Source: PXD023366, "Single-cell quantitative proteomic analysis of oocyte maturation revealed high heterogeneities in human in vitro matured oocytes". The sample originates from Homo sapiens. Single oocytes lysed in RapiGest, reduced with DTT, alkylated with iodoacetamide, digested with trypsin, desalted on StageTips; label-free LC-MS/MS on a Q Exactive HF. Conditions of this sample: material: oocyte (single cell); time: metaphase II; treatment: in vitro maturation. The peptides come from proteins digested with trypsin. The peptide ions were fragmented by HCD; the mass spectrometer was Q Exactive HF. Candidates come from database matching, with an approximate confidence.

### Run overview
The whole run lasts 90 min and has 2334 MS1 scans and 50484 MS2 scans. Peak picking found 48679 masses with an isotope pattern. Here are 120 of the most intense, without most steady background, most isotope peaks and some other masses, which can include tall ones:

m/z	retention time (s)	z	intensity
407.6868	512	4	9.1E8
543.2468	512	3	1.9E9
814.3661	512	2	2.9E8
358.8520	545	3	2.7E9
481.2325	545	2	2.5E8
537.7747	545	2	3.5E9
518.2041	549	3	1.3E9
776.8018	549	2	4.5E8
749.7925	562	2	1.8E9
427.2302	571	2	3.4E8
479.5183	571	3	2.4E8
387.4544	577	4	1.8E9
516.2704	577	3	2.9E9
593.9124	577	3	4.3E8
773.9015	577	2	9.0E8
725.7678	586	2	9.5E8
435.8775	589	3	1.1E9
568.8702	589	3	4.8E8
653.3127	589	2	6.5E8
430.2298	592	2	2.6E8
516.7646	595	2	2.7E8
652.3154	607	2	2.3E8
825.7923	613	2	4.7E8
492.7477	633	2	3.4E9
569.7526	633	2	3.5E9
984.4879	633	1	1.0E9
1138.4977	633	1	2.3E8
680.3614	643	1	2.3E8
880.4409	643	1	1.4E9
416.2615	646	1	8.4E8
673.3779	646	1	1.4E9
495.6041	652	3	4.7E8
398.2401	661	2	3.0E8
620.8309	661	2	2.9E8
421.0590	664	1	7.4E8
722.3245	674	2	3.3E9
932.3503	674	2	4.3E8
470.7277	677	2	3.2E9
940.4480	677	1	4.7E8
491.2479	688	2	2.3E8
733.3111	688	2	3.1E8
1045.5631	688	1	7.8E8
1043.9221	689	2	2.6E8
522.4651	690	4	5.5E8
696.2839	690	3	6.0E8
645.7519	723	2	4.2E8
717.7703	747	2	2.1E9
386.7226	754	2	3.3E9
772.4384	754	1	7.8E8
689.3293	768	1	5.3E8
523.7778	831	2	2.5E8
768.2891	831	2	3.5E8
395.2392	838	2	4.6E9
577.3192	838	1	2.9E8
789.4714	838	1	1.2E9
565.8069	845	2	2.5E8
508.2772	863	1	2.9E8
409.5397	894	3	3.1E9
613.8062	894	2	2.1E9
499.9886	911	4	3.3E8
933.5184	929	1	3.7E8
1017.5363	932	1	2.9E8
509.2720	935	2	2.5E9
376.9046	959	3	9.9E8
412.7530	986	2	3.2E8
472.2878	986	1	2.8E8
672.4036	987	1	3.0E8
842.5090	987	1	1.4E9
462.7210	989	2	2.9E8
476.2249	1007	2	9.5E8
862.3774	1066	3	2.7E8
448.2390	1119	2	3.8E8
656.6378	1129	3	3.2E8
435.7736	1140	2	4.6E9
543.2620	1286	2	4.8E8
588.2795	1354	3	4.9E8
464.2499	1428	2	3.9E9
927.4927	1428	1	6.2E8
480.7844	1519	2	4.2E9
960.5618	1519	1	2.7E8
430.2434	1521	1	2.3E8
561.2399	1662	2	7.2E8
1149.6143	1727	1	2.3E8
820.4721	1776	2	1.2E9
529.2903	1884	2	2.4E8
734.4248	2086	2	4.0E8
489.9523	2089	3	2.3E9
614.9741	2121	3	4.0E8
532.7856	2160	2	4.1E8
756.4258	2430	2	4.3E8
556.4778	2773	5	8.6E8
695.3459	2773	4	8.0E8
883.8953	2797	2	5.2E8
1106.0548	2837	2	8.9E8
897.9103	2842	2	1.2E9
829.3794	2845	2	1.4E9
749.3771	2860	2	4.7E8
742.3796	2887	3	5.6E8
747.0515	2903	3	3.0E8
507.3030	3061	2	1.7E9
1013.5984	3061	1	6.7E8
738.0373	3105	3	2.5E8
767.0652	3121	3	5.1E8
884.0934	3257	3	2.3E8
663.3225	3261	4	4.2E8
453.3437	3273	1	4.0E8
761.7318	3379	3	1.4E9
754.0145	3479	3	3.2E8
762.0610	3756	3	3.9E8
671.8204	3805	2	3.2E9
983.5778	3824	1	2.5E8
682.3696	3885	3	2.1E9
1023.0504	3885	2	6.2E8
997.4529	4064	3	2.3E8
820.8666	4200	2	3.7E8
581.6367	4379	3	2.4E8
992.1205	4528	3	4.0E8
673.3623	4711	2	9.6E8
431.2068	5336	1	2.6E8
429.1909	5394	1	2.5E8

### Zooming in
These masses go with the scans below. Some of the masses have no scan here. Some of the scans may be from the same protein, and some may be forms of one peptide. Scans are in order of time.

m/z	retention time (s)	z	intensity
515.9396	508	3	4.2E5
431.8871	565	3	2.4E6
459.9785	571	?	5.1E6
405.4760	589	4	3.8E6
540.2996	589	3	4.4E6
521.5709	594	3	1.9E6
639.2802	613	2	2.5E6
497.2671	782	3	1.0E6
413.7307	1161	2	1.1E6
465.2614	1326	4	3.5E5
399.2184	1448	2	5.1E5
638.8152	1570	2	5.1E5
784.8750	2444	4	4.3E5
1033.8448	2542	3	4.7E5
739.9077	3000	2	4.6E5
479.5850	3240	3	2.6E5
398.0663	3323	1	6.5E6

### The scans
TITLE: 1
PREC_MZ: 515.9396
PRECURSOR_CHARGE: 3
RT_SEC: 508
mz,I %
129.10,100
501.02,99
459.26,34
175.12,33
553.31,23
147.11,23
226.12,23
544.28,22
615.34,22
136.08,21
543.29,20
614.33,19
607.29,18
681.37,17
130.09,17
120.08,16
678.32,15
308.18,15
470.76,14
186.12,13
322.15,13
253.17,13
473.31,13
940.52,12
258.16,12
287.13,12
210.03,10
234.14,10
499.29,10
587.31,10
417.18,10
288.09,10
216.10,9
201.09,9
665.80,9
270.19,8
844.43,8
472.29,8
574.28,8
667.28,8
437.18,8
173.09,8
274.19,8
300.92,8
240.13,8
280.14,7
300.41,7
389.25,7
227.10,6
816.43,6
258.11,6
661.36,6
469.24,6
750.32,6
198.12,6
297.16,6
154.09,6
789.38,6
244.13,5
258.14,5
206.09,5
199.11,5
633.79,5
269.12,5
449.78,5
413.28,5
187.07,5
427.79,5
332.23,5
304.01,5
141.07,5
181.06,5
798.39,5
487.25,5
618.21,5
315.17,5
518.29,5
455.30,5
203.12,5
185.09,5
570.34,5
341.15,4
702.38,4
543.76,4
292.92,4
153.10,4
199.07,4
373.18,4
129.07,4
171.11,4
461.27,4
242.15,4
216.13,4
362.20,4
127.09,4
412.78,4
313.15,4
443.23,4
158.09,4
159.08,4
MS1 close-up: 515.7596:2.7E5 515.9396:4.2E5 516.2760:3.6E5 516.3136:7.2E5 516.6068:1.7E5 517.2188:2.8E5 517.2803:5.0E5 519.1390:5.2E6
Matched peaks:
mz,ion
147.11,y1 +K
234.14,y2 +S
362.20,y3 +Q
459.26,y4 +P
574.28,y5 +D
702.38,y6 +K
270.19,b2 +IR
553.31,b5 +PAD
681.37,b6 +Q
844.43,b7 +Y
544.28,b9 2+ +KD
129.10,y1-H2O
130.09,y1-NH3
216.13,y2-H2O
173.09,y3-NH3 2+
253.17,b2-NH3
127.09,b2-NH3 2+
175.12,b3-H2O 2+
816.43,a7
313.15,internal PQS
341.15,internal DPQ
469.24,internal KDPQ
136.08,Y immonium
ID: IRPADQYKDPQSK
Assignment confidence: near certain, 99%
Protein: Unconventional myosin-VI (MYO6, Q9UM54)

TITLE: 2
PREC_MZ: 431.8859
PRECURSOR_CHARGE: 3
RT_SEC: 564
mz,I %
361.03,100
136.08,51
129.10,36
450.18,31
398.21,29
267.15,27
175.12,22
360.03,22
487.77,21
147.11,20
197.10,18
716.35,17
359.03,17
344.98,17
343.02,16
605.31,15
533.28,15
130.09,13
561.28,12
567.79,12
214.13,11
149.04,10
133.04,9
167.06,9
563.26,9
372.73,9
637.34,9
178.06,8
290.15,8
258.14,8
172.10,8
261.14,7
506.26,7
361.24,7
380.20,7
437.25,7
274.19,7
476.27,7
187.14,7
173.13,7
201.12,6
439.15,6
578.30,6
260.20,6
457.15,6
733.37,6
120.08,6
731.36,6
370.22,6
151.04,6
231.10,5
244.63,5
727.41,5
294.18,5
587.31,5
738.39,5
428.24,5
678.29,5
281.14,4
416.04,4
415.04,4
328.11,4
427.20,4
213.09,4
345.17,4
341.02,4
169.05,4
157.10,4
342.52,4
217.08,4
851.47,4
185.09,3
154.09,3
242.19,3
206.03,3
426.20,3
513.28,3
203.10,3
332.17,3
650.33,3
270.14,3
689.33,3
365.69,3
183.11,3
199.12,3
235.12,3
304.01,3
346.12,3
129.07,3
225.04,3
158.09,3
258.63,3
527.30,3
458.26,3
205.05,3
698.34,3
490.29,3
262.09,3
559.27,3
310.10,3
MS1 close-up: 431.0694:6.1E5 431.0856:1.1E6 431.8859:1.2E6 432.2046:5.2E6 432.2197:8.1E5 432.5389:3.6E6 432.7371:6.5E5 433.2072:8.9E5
Matched peaks:
mz,ion
147.11,y1 +K
260.20,y2 +I
361.24,y3 +T
476.27,y4 +D
605.31,y5 +E
733.37,y6 +Q
214.13,b2 +GR
398.21,b4 +PS
561.28,b5 +Y
281.14,b5 2+
689.33,b6 +Q
345.17,b6 2+
129.10,y1-H2O
130.09,y1-NH3
242.19,y2-H2O
458.26,y4-H2O
587.31,y5-H2O
716.35,y6-NH3
197.10,b2-NH3
380.20,b4-H2O
370.22,a4
533.28,a5
328.11,internal EDT-H2O
346.12,internal EDT
136.08,Y immonium
ID: GRPSYQEDTIK
Assignment confidence: near certain, 99%
Protein: KH domain-containing protein 3 (KHDC3L, Q587J8)

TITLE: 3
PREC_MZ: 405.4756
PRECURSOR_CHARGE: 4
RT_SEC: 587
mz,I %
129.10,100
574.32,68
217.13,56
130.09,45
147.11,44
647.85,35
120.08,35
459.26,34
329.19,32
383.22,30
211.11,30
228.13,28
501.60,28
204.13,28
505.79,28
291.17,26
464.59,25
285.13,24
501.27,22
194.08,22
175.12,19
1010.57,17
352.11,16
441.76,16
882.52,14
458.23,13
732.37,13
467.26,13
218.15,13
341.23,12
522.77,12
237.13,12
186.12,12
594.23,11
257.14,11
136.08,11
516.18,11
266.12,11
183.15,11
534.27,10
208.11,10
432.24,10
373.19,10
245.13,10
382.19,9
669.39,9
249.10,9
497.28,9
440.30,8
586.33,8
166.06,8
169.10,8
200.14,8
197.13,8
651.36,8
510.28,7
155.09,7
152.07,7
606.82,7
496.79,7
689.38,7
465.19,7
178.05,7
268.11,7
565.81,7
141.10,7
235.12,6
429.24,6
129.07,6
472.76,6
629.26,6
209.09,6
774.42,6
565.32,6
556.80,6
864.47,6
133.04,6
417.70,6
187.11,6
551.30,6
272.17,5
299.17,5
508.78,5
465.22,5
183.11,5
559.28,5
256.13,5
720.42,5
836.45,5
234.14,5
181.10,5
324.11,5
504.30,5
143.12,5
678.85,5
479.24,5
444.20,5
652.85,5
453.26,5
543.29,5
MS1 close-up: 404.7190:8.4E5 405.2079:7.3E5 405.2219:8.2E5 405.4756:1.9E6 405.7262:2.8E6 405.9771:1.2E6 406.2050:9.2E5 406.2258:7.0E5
Matched peaks:
mz,ion
147.11,y1 +K
204.13,y2 +G
291.17,y3 +S
459.26,y5 +PA
669.39,y7 +PL
882.52,y9 +GR
441.76,y9 2+
1010.57,y10 +Q
505.79,y10 2+
574.32,y11 2+ +H
383.22,y11 3+
647.85,y12 2+ +F
432.24,y12 3+
464.59,y13 3+ +P
228.13,b2 +VQ
129.10,y1-H2O
130.09,y1-NH3
186.12,y2-H2O
187.11,y2-NH3
496.79,y10-H2O 2+
497.28,y10-NH3 2+
565.32,y11-H2O 2+
565.81,y11-NH3 2+
211.11,b2-NH3
200.14,a2
141.10,internal PA-CO
169.10,internal PA
217.13,internal PF-CO
245.13,internal PF
256.13,internal PAS
257.14,internal FH-CO
266.12,internal HQ
285.13,internal FH
373.19,internal QPF
382.19,internal PFH
479.24,internal HQGR
120.08,F immonium
ID: VQPFHQGRPLPASGK
Assignment confidence: near certain, 99%
Protein: Actin-like protein 8 (ACTL8, Q9H568)

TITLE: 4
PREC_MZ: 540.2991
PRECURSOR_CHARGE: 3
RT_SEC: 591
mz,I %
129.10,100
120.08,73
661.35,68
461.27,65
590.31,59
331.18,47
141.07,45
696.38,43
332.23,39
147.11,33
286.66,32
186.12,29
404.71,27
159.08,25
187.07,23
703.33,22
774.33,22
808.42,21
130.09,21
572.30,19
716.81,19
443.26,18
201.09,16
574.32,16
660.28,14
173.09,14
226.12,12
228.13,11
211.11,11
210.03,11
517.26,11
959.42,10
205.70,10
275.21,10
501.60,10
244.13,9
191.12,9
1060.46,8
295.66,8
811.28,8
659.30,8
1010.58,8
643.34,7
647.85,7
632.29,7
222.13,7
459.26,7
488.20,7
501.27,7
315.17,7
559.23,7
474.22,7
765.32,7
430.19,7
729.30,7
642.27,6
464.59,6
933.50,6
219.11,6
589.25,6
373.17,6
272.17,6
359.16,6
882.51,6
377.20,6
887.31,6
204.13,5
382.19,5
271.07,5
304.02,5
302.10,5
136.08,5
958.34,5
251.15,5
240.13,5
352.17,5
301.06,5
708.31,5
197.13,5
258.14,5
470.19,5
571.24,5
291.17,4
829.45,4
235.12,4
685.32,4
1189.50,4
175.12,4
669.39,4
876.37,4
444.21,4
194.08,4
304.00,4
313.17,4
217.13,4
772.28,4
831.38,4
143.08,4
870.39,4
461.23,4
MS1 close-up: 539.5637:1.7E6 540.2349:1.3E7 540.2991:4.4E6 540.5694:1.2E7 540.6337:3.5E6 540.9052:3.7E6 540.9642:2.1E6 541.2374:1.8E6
Same neutral mass as scan 3, in a different charge state and at about the same time. Recurring here: that scan's y3, y5, y7, y9, y10, y11 2+, y12 2+ and y13 3+.
Matched peaks:
mz,ion
147.11,y1 +K
204.13,y2 +G
291.17,y3 +S
459.26,y5 +PA
669.39,y7 +PL
882.51,y9 +GR
1010.58,y10 +Q
574.32,y11 2+ +H
647.85,y12 2+ +F
696.38,y13 2+ +P
464.59,y13 3+
228.13,b2 +VQ
129.10,y1-H2O
130.09,y1-NH3
186.12,y2-H2O
173.09,y4-NH3 2+
211.11,b2-NH3
572.30,b10-NH3 2+
382.19,internal PFH
120.08,F immonium
ID: VQPFHQGRPLPASGK
Assignment confidence: near certain, 99%
Protein: Actin-like protein 8 (ACTL8, Q9H568)

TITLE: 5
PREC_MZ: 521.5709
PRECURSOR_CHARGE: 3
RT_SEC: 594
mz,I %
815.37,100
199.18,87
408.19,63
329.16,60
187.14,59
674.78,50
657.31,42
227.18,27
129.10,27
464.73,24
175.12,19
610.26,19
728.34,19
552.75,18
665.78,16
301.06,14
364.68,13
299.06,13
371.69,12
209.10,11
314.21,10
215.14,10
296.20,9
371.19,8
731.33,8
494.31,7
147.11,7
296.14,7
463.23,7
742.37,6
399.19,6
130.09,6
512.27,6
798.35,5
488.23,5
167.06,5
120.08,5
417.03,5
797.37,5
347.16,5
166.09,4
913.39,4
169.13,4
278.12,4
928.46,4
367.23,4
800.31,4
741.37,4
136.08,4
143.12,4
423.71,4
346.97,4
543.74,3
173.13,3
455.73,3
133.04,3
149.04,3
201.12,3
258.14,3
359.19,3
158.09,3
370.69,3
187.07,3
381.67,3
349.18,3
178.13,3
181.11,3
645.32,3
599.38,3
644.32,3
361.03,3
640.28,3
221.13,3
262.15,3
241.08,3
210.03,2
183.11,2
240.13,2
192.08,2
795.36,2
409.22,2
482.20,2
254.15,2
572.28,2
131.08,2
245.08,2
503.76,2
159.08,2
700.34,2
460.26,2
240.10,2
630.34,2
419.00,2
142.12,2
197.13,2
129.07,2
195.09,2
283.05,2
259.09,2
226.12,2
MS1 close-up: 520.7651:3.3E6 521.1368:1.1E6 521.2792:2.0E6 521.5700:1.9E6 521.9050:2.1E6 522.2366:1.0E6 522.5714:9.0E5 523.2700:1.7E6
Matched peaks:
mz,ion
175.12,y1 +R
460.26,y3 +RE
359.19,y5 2+ +QE
423.71,y6 2+ +E
488.23,y7 2+ +E
552.75,y8 2+ +E
610.26,y9 2+ +D
674.78,y10 2+ +E
731.33,y11 2+ +L
215.14,b2 +TL
158.09,y1-NH3
572.28,y4-NH3
700.34,y5-NH3
543.74,y8-H2O 2+
665.78,y10-H2O 2+
197.13,b2-H2O
187.14,a2
ID: TLEDEEEQERER
Assignment confidence: near certain, 99%
Protein: Ladinin-1 (LAD1, O00515)

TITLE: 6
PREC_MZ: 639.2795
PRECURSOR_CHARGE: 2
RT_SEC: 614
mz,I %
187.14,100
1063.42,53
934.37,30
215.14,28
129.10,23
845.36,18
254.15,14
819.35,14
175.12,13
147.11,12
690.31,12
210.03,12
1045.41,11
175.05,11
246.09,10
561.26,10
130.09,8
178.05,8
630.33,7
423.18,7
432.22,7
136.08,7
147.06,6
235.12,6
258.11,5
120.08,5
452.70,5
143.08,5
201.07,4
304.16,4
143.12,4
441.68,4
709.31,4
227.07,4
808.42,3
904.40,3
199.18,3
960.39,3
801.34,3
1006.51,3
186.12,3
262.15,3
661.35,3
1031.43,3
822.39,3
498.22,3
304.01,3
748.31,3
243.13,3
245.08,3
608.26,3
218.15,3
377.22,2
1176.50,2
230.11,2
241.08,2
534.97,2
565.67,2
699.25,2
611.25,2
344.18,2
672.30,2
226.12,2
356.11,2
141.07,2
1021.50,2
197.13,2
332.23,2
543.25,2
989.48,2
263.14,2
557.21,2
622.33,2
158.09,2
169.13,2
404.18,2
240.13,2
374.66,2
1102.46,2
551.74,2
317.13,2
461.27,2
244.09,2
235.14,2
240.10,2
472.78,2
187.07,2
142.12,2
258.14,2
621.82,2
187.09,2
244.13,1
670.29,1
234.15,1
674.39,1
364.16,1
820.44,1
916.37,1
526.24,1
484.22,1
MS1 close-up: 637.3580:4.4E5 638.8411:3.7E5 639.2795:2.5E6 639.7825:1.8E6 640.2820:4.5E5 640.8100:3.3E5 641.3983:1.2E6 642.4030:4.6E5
Matched peaks:
mz,ion
175.12,y1 +R
304.16,y2 +E
432.22,y3 +Q
561.26,y4 +E
690.31,y5 +E
819.35,y6 +E
934.37,y7 +D
1063.42,y8 +E
1176.50,y9 +L
215.14,b2 +TL
344.18,b3 +E
158.09,y1-NH3
543.25,y4-H2O
672.30,y5-H2O
801.34,y6-H2O
916.37,y7-H2O
1045.41,y8-H2O
197.13,b2-H2O
187.14,a2
227.07,internal ED-H2O
230.11,internal EQ-CO
240.10,internal EQ-H2O
243.13,internal LE
245.08,internal ED
258.11,internal EQ
ID: TLEDEEEQER
Assignment confidence: near certain, 99%
Protein: Ladinin-1 (LAD1, O00515)

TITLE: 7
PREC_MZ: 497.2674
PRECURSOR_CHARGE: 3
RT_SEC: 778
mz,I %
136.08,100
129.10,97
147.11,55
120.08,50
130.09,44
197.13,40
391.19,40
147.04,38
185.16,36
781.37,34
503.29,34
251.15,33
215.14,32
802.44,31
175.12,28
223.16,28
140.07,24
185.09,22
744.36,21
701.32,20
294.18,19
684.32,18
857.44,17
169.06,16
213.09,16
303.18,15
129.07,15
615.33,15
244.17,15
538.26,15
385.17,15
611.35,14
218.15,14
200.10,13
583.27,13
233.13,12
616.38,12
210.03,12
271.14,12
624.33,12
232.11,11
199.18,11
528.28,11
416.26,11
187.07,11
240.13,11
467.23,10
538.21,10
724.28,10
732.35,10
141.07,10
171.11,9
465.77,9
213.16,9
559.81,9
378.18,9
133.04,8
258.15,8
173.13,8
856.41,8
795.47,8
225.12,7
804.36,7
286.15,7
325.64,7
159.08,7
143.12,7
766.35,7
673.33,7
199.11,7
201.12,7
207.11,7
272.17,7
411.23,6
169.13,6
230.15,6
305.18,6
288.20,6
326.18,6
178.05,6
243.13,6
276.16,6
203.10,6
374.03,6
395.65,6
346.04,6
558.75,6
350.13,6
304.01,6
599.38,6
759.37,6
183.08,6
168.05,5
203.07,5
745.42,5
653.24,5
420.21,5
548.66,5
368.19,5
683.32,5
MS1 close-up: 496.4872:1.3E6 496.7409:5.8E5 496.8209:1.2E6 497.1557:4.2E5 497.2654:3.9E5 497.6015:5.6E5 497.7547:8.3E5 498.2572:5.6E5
Matched peaks:
mz,ion
175.12,y1 +R
303.18,y2 +Q
416.26,y3 +I
503.29,y4 +S
616.38,y5 +L
745.42,y6 +E
802.44,y7 +G
465.77,y8 2+ +K
559.81,y10 2+ +ST
624.33,y11 2+ +E
243.13,b2 +EI
286.15,y2-NH3
615.33,y11-H2O 2+
225.12,b2-H2O
856.41,b8-H2O
215.14,a2
ID: EIESTKGELSIQR
Assignment confidence: near certain, 99%
Protein: Protein Spindly (SPDL1, Q96EA4)

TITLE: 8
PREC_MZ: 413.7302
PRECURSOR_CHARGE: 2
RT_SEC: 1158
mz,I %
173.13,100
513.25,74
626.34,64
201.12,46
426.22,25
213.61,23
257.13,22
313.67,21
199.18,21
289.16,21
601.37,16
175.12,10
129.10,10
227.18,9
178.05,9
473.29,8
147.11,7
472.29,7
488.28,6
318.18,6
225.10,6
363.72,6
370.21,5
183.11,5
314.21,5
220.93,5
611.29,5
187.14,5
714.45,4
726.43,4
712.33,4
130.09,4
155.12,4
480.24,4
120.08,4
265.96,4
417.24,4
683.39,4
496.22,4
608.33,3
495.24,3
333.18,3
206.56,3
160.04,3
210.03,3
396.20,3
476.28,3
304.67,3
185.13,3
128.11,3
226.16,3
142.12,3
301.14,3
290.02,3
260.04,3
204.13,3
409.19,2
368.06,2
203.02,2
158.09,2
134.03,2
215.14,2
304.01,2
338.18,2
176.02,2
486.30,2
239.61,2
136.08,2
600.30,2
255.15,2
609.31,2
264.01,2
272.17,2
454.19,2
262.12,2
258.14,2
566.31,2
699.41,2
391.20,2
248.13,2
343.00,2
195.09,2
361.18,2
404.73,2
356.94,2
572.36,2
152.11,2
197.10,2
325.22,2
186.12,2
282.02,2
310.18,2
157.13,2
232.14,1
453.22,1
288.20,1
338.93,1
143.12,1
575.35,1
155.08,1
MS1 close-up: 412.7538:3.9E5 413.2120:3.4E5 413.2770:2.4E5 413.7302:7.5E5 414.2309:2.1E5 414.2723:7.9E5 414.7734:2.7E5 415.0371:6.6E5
Matched peaks:
mz,ion
147.11,y1 +K
333.18,y3 +AD
626.34,y5 +HR
313.67,y5 2+
370.21,y6 2+ +I
201.12,b2 +SI
338.18,b3 +H
129.10,y1-H2O
130.09,y1-NH3
608.33,y5-H2O
609.31,y5-NH3
304.67,y5-H2O 2+
183.11,b2-H2O
173.13,a2
404.73,prec-H2O 2+
ID: SIHRADK
Assignment confidence: long shot, 30%
Alternatives: none of these (likely, 70%)
Protein: Low-density lipoprotein receptor-related protein 4 (LRP4, O75096), if the peptide is right
Likely co-fragmented peptide: ILLAVNGK, 2+, precursor 414.27. Ions: y2 204.13, b2 227.18, y3 318.18, y4 417.24, y5 488.28, y6 601.37, y7 714.45

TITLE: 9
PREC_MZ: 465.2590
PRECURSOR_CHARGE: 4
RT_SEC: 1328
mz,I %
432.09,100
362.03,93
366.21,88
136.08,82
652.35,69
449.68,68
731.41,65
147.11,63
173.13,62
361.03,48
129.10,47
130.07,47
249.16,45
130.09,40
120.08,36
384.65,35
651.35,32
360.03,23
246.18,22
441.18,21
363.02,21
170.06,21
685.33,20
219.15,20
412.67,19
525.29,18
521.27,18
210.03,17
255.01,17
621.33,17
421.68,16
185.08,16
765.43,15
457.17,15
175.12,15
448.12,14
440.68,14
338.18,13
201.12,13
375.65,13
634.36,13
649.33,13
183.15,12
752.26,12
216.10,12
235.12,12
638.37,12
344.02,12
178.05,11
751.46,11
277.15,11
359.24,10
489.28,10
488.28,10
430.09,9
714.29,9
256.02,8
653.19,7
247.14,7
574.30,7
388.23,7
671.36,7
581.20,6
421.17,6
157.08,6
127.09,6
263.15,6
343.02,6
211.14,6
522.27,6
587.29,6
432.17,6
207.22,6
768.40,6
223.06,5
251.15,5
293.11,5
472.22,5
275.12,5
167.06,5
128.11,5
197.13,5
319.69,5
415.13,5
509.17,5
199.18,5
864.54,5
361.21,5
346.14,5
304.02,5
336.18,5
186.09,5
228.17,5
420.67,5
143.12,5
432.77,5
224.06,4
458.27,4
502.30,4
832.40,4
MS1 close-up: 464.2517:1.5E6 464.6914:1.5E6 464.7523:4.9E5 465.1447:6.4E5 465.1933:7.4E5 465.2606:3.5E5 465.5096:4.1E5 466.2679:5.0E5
Matched peaks:
mz,ion
175.12,y1 +R
388.23,y3 +VN
525.29,y4 +H
263.15,y4 2+
638.37,y5 +I
319.69,y5 2+
751.46,y6 +L
864.54,y7 +I
432.77,y7 2+
211.14,b2 +IP
183.15,a2
ID: IPHVQGM(+15.99)SQILIHVNR
Assignment confidence: very likely, 90%
Protein: KH domain-containing protein 3 (KHDC3L, Q587J8)

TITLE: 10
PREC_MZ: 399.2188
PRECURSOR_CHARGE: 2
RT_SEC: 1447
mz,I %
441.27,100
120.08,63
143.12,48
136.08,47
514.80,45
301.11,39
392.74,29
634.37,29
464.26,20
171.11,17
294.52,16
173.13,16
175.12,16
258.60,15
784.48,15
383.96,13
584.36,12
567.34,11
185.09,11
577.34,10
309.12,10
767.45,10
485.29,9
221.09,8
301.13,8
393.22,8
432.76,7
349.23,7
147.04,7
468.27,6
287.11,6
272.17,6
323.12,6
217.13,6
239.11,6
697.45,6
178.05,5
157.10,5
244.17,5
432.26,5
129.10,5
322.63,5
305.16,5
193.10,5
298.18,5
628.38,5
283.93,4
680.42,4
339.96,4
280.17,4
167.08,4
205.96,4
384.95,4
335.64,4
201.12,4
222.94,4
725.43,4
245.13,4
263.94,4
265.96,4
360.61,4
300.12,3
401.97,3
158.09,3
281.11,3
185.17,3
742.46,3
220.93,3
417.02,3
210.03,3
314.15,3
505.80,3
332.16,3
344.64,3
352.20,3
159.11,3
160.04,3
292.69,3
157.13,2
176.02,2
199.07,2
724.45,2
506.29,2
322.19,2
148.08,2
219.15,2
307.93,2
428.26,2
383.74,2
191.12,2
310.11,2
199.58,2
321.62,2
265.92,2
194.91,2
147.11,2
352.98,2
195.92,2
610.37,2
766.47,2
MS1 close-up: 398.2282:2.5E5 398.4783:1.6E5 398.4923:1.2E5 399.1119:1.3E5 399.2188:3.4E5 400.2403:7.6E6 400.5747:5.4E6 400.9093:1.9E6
Matched peaks:
mz,ion
175.12,y1 +R
322.19,y2 +F
393.22,y3 +A
464.26,y4 +A
577.34,y5 +L
634.37,y6 +G
221.09,b2 +YG
158.09,y1-NH3
305.16,y2-NH3
193.10,a2
120.08,F immonium
136.08,Y immonium
ID: YGLAAFR
Assignment confidence: near certain, 99%
Protein: Regulator of G-protein signaling 2 (RGS2, P41220)

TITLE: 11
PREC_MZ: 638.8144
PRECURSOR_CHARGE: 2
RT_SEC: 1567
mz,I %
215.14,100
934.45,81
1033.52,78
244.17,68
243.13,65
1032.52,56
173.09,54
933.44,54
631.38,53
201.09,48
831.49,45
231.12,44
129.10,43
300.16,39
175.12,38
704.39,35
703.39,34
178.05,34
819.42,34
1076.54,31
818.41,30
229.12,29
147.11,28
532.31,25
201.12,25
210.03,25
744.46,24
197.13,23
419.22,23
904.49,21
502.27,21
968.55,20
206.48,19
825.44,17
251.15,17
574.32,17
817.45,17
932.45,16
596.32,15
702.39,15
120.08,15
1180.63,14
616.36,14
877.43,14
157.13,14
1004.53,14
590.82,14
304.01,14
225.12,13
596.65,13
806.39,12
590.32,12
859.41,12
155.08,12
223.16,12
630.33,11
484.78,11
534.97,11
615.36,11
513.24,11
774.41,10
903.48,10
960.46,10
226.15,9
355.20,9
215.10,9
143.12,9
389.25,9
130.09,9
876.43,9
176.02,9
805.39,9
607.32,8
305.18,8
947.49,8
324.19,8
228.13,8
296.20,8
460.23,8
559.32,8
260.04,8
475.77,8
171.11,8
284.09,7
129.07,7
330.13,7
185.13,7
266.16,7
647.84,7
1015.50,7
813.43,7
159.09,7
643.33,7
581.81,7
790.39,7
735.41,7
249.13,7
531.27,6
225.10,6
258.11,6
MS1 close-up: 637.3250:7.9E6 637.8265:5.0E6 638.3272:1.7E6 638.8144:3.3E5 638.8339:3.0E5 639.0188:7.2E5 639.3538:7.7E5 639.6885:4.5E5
Matched peaks:
mz,ion
147.11,y1 +K
305.18,y3 +GT
419.22,y4 +N
532.31,y5 +L
631.38,y6 +V
817.45,y7 +W
904.49,y8 +S
1076.54,y10 +GD
201.09,b2 +AE
258.11,b3 +G
129.10,y1-H2O
130.09,y1-NH3
173.09,a2
159.09,W immonium
ID: AEGDSWVLNGTK
Assignment confidence: near certain, 99%
Protein: Short-chain specific acyl-CoA dehydrogenase, mitochondrial (ACADS, P16219)
Likely co-fragmented peptide: KHLEINPDHSIIETLR, 3+, precursor 639.02. Ions: y1 175.12, b2 266.16, y3 389.25, b6 735.41, y6 744.46, y7 831.49, b8 947.49, y8 968.55, y10 1180.63

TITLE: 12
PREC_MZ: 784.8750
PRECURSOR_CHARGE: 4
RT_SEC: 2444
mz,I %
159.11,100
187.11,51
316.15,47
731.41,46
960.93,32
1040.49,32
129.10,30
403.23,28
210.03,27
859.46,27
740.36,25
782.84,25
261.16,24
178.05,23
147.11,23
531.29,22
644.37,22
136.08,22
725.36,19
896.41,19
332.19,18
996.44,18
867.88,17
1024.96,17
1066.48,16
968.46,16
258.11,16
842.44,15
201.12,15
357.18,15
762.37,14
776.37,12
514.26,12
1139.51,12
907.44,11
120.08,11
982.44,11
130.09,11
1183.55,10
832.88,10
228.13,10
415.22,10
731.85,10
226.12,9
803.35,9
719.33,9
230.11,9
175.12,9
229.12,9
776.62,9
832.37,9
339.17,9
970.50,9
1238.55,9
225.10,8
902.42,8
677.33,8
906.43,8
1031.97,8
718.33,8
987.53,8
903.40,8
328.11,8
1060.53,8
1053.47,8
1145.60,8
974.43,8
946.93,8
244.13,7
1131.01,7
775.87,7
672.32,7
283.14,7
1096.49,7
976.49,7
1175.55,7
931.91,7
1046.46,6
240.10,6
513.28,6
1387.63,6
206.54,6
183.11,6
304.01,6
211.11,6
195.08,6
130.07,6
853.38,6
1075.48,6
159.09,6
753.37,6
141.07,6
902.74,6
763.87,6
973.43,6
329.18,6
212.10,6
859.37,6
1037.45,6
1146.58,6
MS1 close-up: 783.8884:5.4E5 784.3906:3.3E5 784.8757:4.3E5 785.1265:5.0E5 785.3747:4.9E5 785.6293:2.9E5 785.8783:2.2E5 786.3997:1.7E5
Matched peaks:
mz,ion
147.11,y1 +K
261.16,y2 +N
332.19,y3 +A
403.23,y4 +A
531.29,y5 +Q
644.37,y6 +L
731.41,y7 +S
859.46,y8 +Q
987.53,y9 +Q
1145.60,y11 +GT
968.46,y18 2+
1040.49,y20 2+ +GS
1183.55,y23 2+ +GTQ
187.11,b2 +SV
316.15,b3 +E
415.22,b4 +V
672.32,b6 +QE
129.10,y1-H2O
130.09,y1-NH3
244.13,y2-NH3
514.26,y5-NH3
842.44,y8-NH3
970.50,y9-NH3
1031.97,y20-NH3 2+
753.37,b7-H2O
159.11,a2
183.11,internal SL-H2O
201.12,internal SL
211.11,internal VE-H2O
212.10,internal TQ-H2O
228.13,internal VQ
229.12,internal VE
230.11,internal TQ
240.10,internal QE-H2O
258.11,internal QE
329.18,internal QSL
339.17,internal EVQ-H2O
357.18,internal EVQ
ID: SVEVQEVGTQGSPVEVQEAGTQQSLQAANK and a calcium ion in place of two protons (+37.947 Da), position not fixed by the fragments
Assignment confidence: very likely, 90%
Protein: KH domain-containing protein 3 (KHDC3L, Q587J8)

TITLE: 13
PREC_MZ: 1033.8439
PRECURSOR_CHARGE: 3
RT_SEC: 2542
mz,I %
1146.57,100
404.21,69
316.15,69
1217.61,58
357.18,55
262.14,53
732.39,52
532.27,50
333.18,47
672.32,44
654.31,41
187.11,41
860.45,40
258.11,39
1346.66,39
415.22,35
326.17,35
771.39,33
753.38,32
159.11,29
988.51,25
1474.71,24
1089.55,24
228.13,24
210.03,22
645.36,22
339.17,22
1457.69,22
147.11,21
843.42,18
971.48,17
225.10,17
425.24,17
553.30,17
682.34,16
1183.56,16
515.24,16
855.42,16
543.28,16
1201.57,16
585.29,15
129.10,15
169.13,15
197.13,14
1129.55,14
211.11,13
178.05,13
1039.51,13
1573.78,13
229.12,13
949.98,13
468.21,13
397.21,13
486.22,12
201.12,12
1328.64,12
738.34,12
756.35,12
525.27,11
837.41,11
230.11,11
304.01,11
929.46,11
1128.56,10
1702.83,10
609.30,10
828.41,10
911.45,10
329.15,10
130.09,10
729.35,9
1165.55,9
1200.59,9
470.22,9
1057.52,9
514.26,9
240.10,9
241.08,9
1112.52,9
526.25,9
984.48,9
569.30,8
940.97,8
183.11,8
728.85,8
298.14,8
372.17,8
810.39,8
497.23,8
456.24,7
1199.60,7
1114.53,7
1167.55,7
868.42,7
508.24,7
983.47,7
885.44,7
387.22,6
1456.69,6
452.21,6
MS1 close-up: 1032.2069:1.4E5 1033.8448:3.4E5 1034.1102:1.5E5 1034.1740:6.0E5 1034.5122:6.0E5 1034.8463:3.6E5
Compared with scan 12, this peptide measures about 36.96 Da lighter. Shared peaks include that scan's b2, b3, b4, b6 and y1. Shifted by that mass, divided by the ion's charge: that scan's y18 2+ to 949.98.
Matched peaks:
mz,ion
147.11,y1 +K
262.14,y2 +N(+0.98)
333.18,y3 +A
404.21,y4 +A
532.27,y5 +Q
645.36,y6 +L
732.39,y7 +S
860.45,y8 +Q
988.51,y9 +Q
1089.55,y10 +T
1146.57,y11 +G
1217.61,y12 +A
1346.66,y13 +E
1474.71,y14 +Q
1573.78,y15 +V
1702.83,y16 +E
949.98,y18 2+ +PV
187.11,b2 +SV
316.15,b3 +E
415.22,b4 +V
543.28,b5 +Q
672.32,b6 +E
771.39,b7 +V
828.41,b8 +G
929.46,b9 +T
1057.52,b10 +Q
1201.57,b12 +GS
129.10,y1-H2O
130.09,y1-NH3
515.24,y5-NH3
843.42,y8-NH3
971.48,y9-NH3
1128.56,y11-H2O
1129.55,y11-NH3
1199.60,y12-H2O
1200.59,y12-NH3
1328.64,y13-H2O
1457.69,y14-NH3
728.85,y14-H2O 2+
940.97,y18-H2O 2+
298.14,b3-H2O
397.21,b4-H2O
525.27,b5-H2O
526.25,b5-NH3
654.31,b6-H2O
753.38,b7-H2O
911.45,b9-H2O
1039.51,b10-H2O
1183.56,b12-H2O
159.11,a2
387.22,a4
169.13,internal PV-CO
183.11,internal SL-H2O
197.13,internal PV
201.12,internal SL
211.11,internal VE-H2O
228.13,internal VQ
229.12,internal VE
230.11,internal TQ
240.10,internal QE-H2O
258.11,internal QE
326.17,internal PVE
329.15,internal QEA
339.17,internal EVQ-H2O
357.18,internal EVQ
425.24,internal PVEV
456.24,internal VEVQ
486.22,internal EVQE
553.30,internal PVEVQ
682.34,internal PVEVQE
729.35,y14-H2O 2+ iso1
ID: SVEVQEVGTQGSPVEVQEAGTQQSLQAAN(+0.98)K
Assignment confidence: near certain, 99%
Protein: KH domain-containing protein 3 (KHDC3L, Q587J8)

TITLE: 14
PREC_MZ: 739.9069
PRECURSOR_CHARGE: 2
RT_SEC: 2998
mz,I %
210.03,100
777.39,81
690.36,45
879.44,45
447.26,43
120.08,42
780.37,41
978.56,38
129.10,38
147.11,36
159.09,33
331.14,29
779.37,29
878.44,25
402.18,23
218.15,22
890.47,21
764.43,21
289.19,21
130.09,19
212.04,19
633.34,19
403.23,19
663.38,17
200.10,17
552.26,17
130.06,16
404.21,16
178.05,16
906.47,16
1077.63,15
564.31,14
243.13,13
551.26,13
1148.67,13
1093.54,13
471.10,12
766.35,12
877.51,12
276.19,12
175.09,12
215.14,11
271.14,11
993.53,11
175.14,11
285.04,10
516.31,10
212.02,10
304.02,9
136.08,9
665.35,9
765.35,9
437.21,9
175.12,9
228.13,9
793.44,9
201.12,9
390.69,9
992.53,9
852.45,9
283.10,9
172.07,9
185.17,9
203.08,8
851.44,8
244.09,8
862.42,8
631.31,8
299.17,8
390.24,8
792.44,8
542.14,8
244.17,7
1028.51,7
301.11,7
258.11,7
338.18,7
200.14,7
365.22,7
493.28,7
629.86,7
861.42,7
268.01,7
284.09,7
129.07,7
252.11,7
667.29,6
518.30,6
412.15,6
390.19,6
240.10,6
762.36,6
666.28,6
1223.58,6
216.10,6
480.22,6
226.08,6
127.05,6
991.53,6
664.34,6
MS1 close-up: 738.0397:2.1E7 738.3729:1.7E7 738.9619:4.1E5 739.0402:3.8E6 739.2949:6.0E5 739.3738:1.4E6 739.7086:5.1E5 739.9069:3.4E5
Matched peaks:
mz,ion
147.11,y1 +K
365.22,y3 +AF
493.28,y4 +Q
564.31,y5 +A
663.38,y6 +V
764.43,y7 +T
877.51,y8 +L
978.56,y9 +T
1077.63,y10 +V
1148.67,y11 +A
203.08,b2 +MA
331.14,b3 +Q
402.18,b4 +A
129.10,y1-H2O
130.09,y1-NH3
629.86,y12-H2O 2+
175.09,a2
271.14,internal AQA
299.17,internal QAV
120.08,F immonium
ID: MAQAVTLTVAQAFK
Assignment confidence: very likely, 90%
Alternatives: MAQAVTLTVAQFAK (long shot, 5%)
Protein: Low density lipoprotein receptor adapter protein 1 (LDLRAP1, Q5SW96)

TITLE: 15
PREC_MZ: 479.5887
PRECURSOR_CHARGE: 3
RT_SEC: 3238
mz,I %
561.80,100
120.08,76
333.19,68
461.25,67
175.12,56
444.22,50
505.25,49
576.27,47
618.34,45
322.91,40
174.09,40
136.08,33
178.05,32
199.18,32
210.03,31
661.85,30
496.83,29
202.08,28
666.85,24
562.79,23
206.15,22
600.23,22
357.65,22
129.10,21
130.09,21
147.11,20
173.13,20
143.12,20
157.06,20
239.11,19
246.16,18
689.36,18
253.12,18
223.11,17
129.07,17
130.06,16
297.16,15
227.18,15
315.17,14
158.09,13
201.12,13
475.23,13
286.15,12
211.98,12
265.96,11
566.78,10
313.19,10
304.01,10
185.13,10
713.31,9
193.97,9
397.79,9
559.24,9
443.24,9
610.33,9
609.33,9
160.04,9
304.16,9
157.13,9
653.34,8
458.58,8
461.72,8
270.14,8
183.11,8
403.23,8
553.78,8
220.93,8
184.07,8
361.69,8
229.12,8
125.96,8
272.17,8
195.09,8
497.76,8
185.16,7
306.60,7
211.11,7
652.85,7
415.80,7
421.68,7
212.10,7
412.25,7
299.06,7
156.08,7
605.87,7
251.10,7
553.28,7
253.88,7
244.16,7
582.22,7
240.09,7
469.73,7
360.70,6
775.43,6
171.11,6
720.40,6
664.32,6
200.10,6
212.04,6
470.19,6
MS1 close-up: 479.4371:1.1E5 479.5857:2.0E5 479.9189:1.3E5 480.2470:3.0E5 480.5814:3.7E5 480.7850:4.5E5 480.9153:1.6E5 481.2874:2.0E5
Matched peaks: nothing assigned
ID: none found

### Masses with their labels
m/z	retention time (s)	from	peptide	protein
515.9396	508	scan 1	IRPADQYKDPQSK	MYO6
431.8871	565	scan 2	GRPSYQEDTIK	KHDC3L
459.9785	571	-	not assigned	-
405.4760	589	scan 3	VQPFHQGRPLPASGK	ACTL8
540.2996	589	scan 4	VQPFHQGRPLPASGK	ACTL8
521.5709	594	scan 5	TLEDEEEQERER	LAD1
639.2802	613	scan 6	TLEDEEEQER	LAD1
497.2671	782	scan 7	EIESTKGELSIQR	SPDL1
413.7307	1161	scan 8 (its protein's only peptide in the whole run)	SIHRADK (only a guess)	LRP4, if the peptide is right (rests on one peptide)
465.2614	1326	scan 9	IPHVQGM(+15.99)SQILIHVNR	KHDC3L
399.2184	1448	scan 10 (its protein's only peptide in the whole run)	YGLAAFR	RGS2 (rests on one peptide)
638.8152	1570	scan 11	AEGDSWVLNGTK	ACADS
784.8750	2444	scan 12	SVEVQEVGTQGSPVEVQEAGTQQSLQAANK and a calcium ion in place of two protons (+37.947 Da), position not fixed by the fragments	KHDC3L
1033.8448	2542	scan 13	SVEVQEVGTQGSPVEVQEAGTQQSLQAAN(+0.98)K	KHDC3L
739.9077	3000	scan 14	MAQAVTLTVAQAFK	LDLRAP1
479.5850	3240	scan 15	not assigned	-
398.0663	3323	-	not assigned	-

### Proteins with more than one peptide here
- Scans 2, 9, 12 and 13: 3 peptides of KH domain-containing protein 3 (KHDC3L, Q587J8). These scans cover residues 63-78, 91-101 and 159-188 of its 217 residues.
- Scans 5 and 6: 2 peptides of Ladinin-1 (LAD1, O00515). These scans cover residues 19-30 of its 517 residues.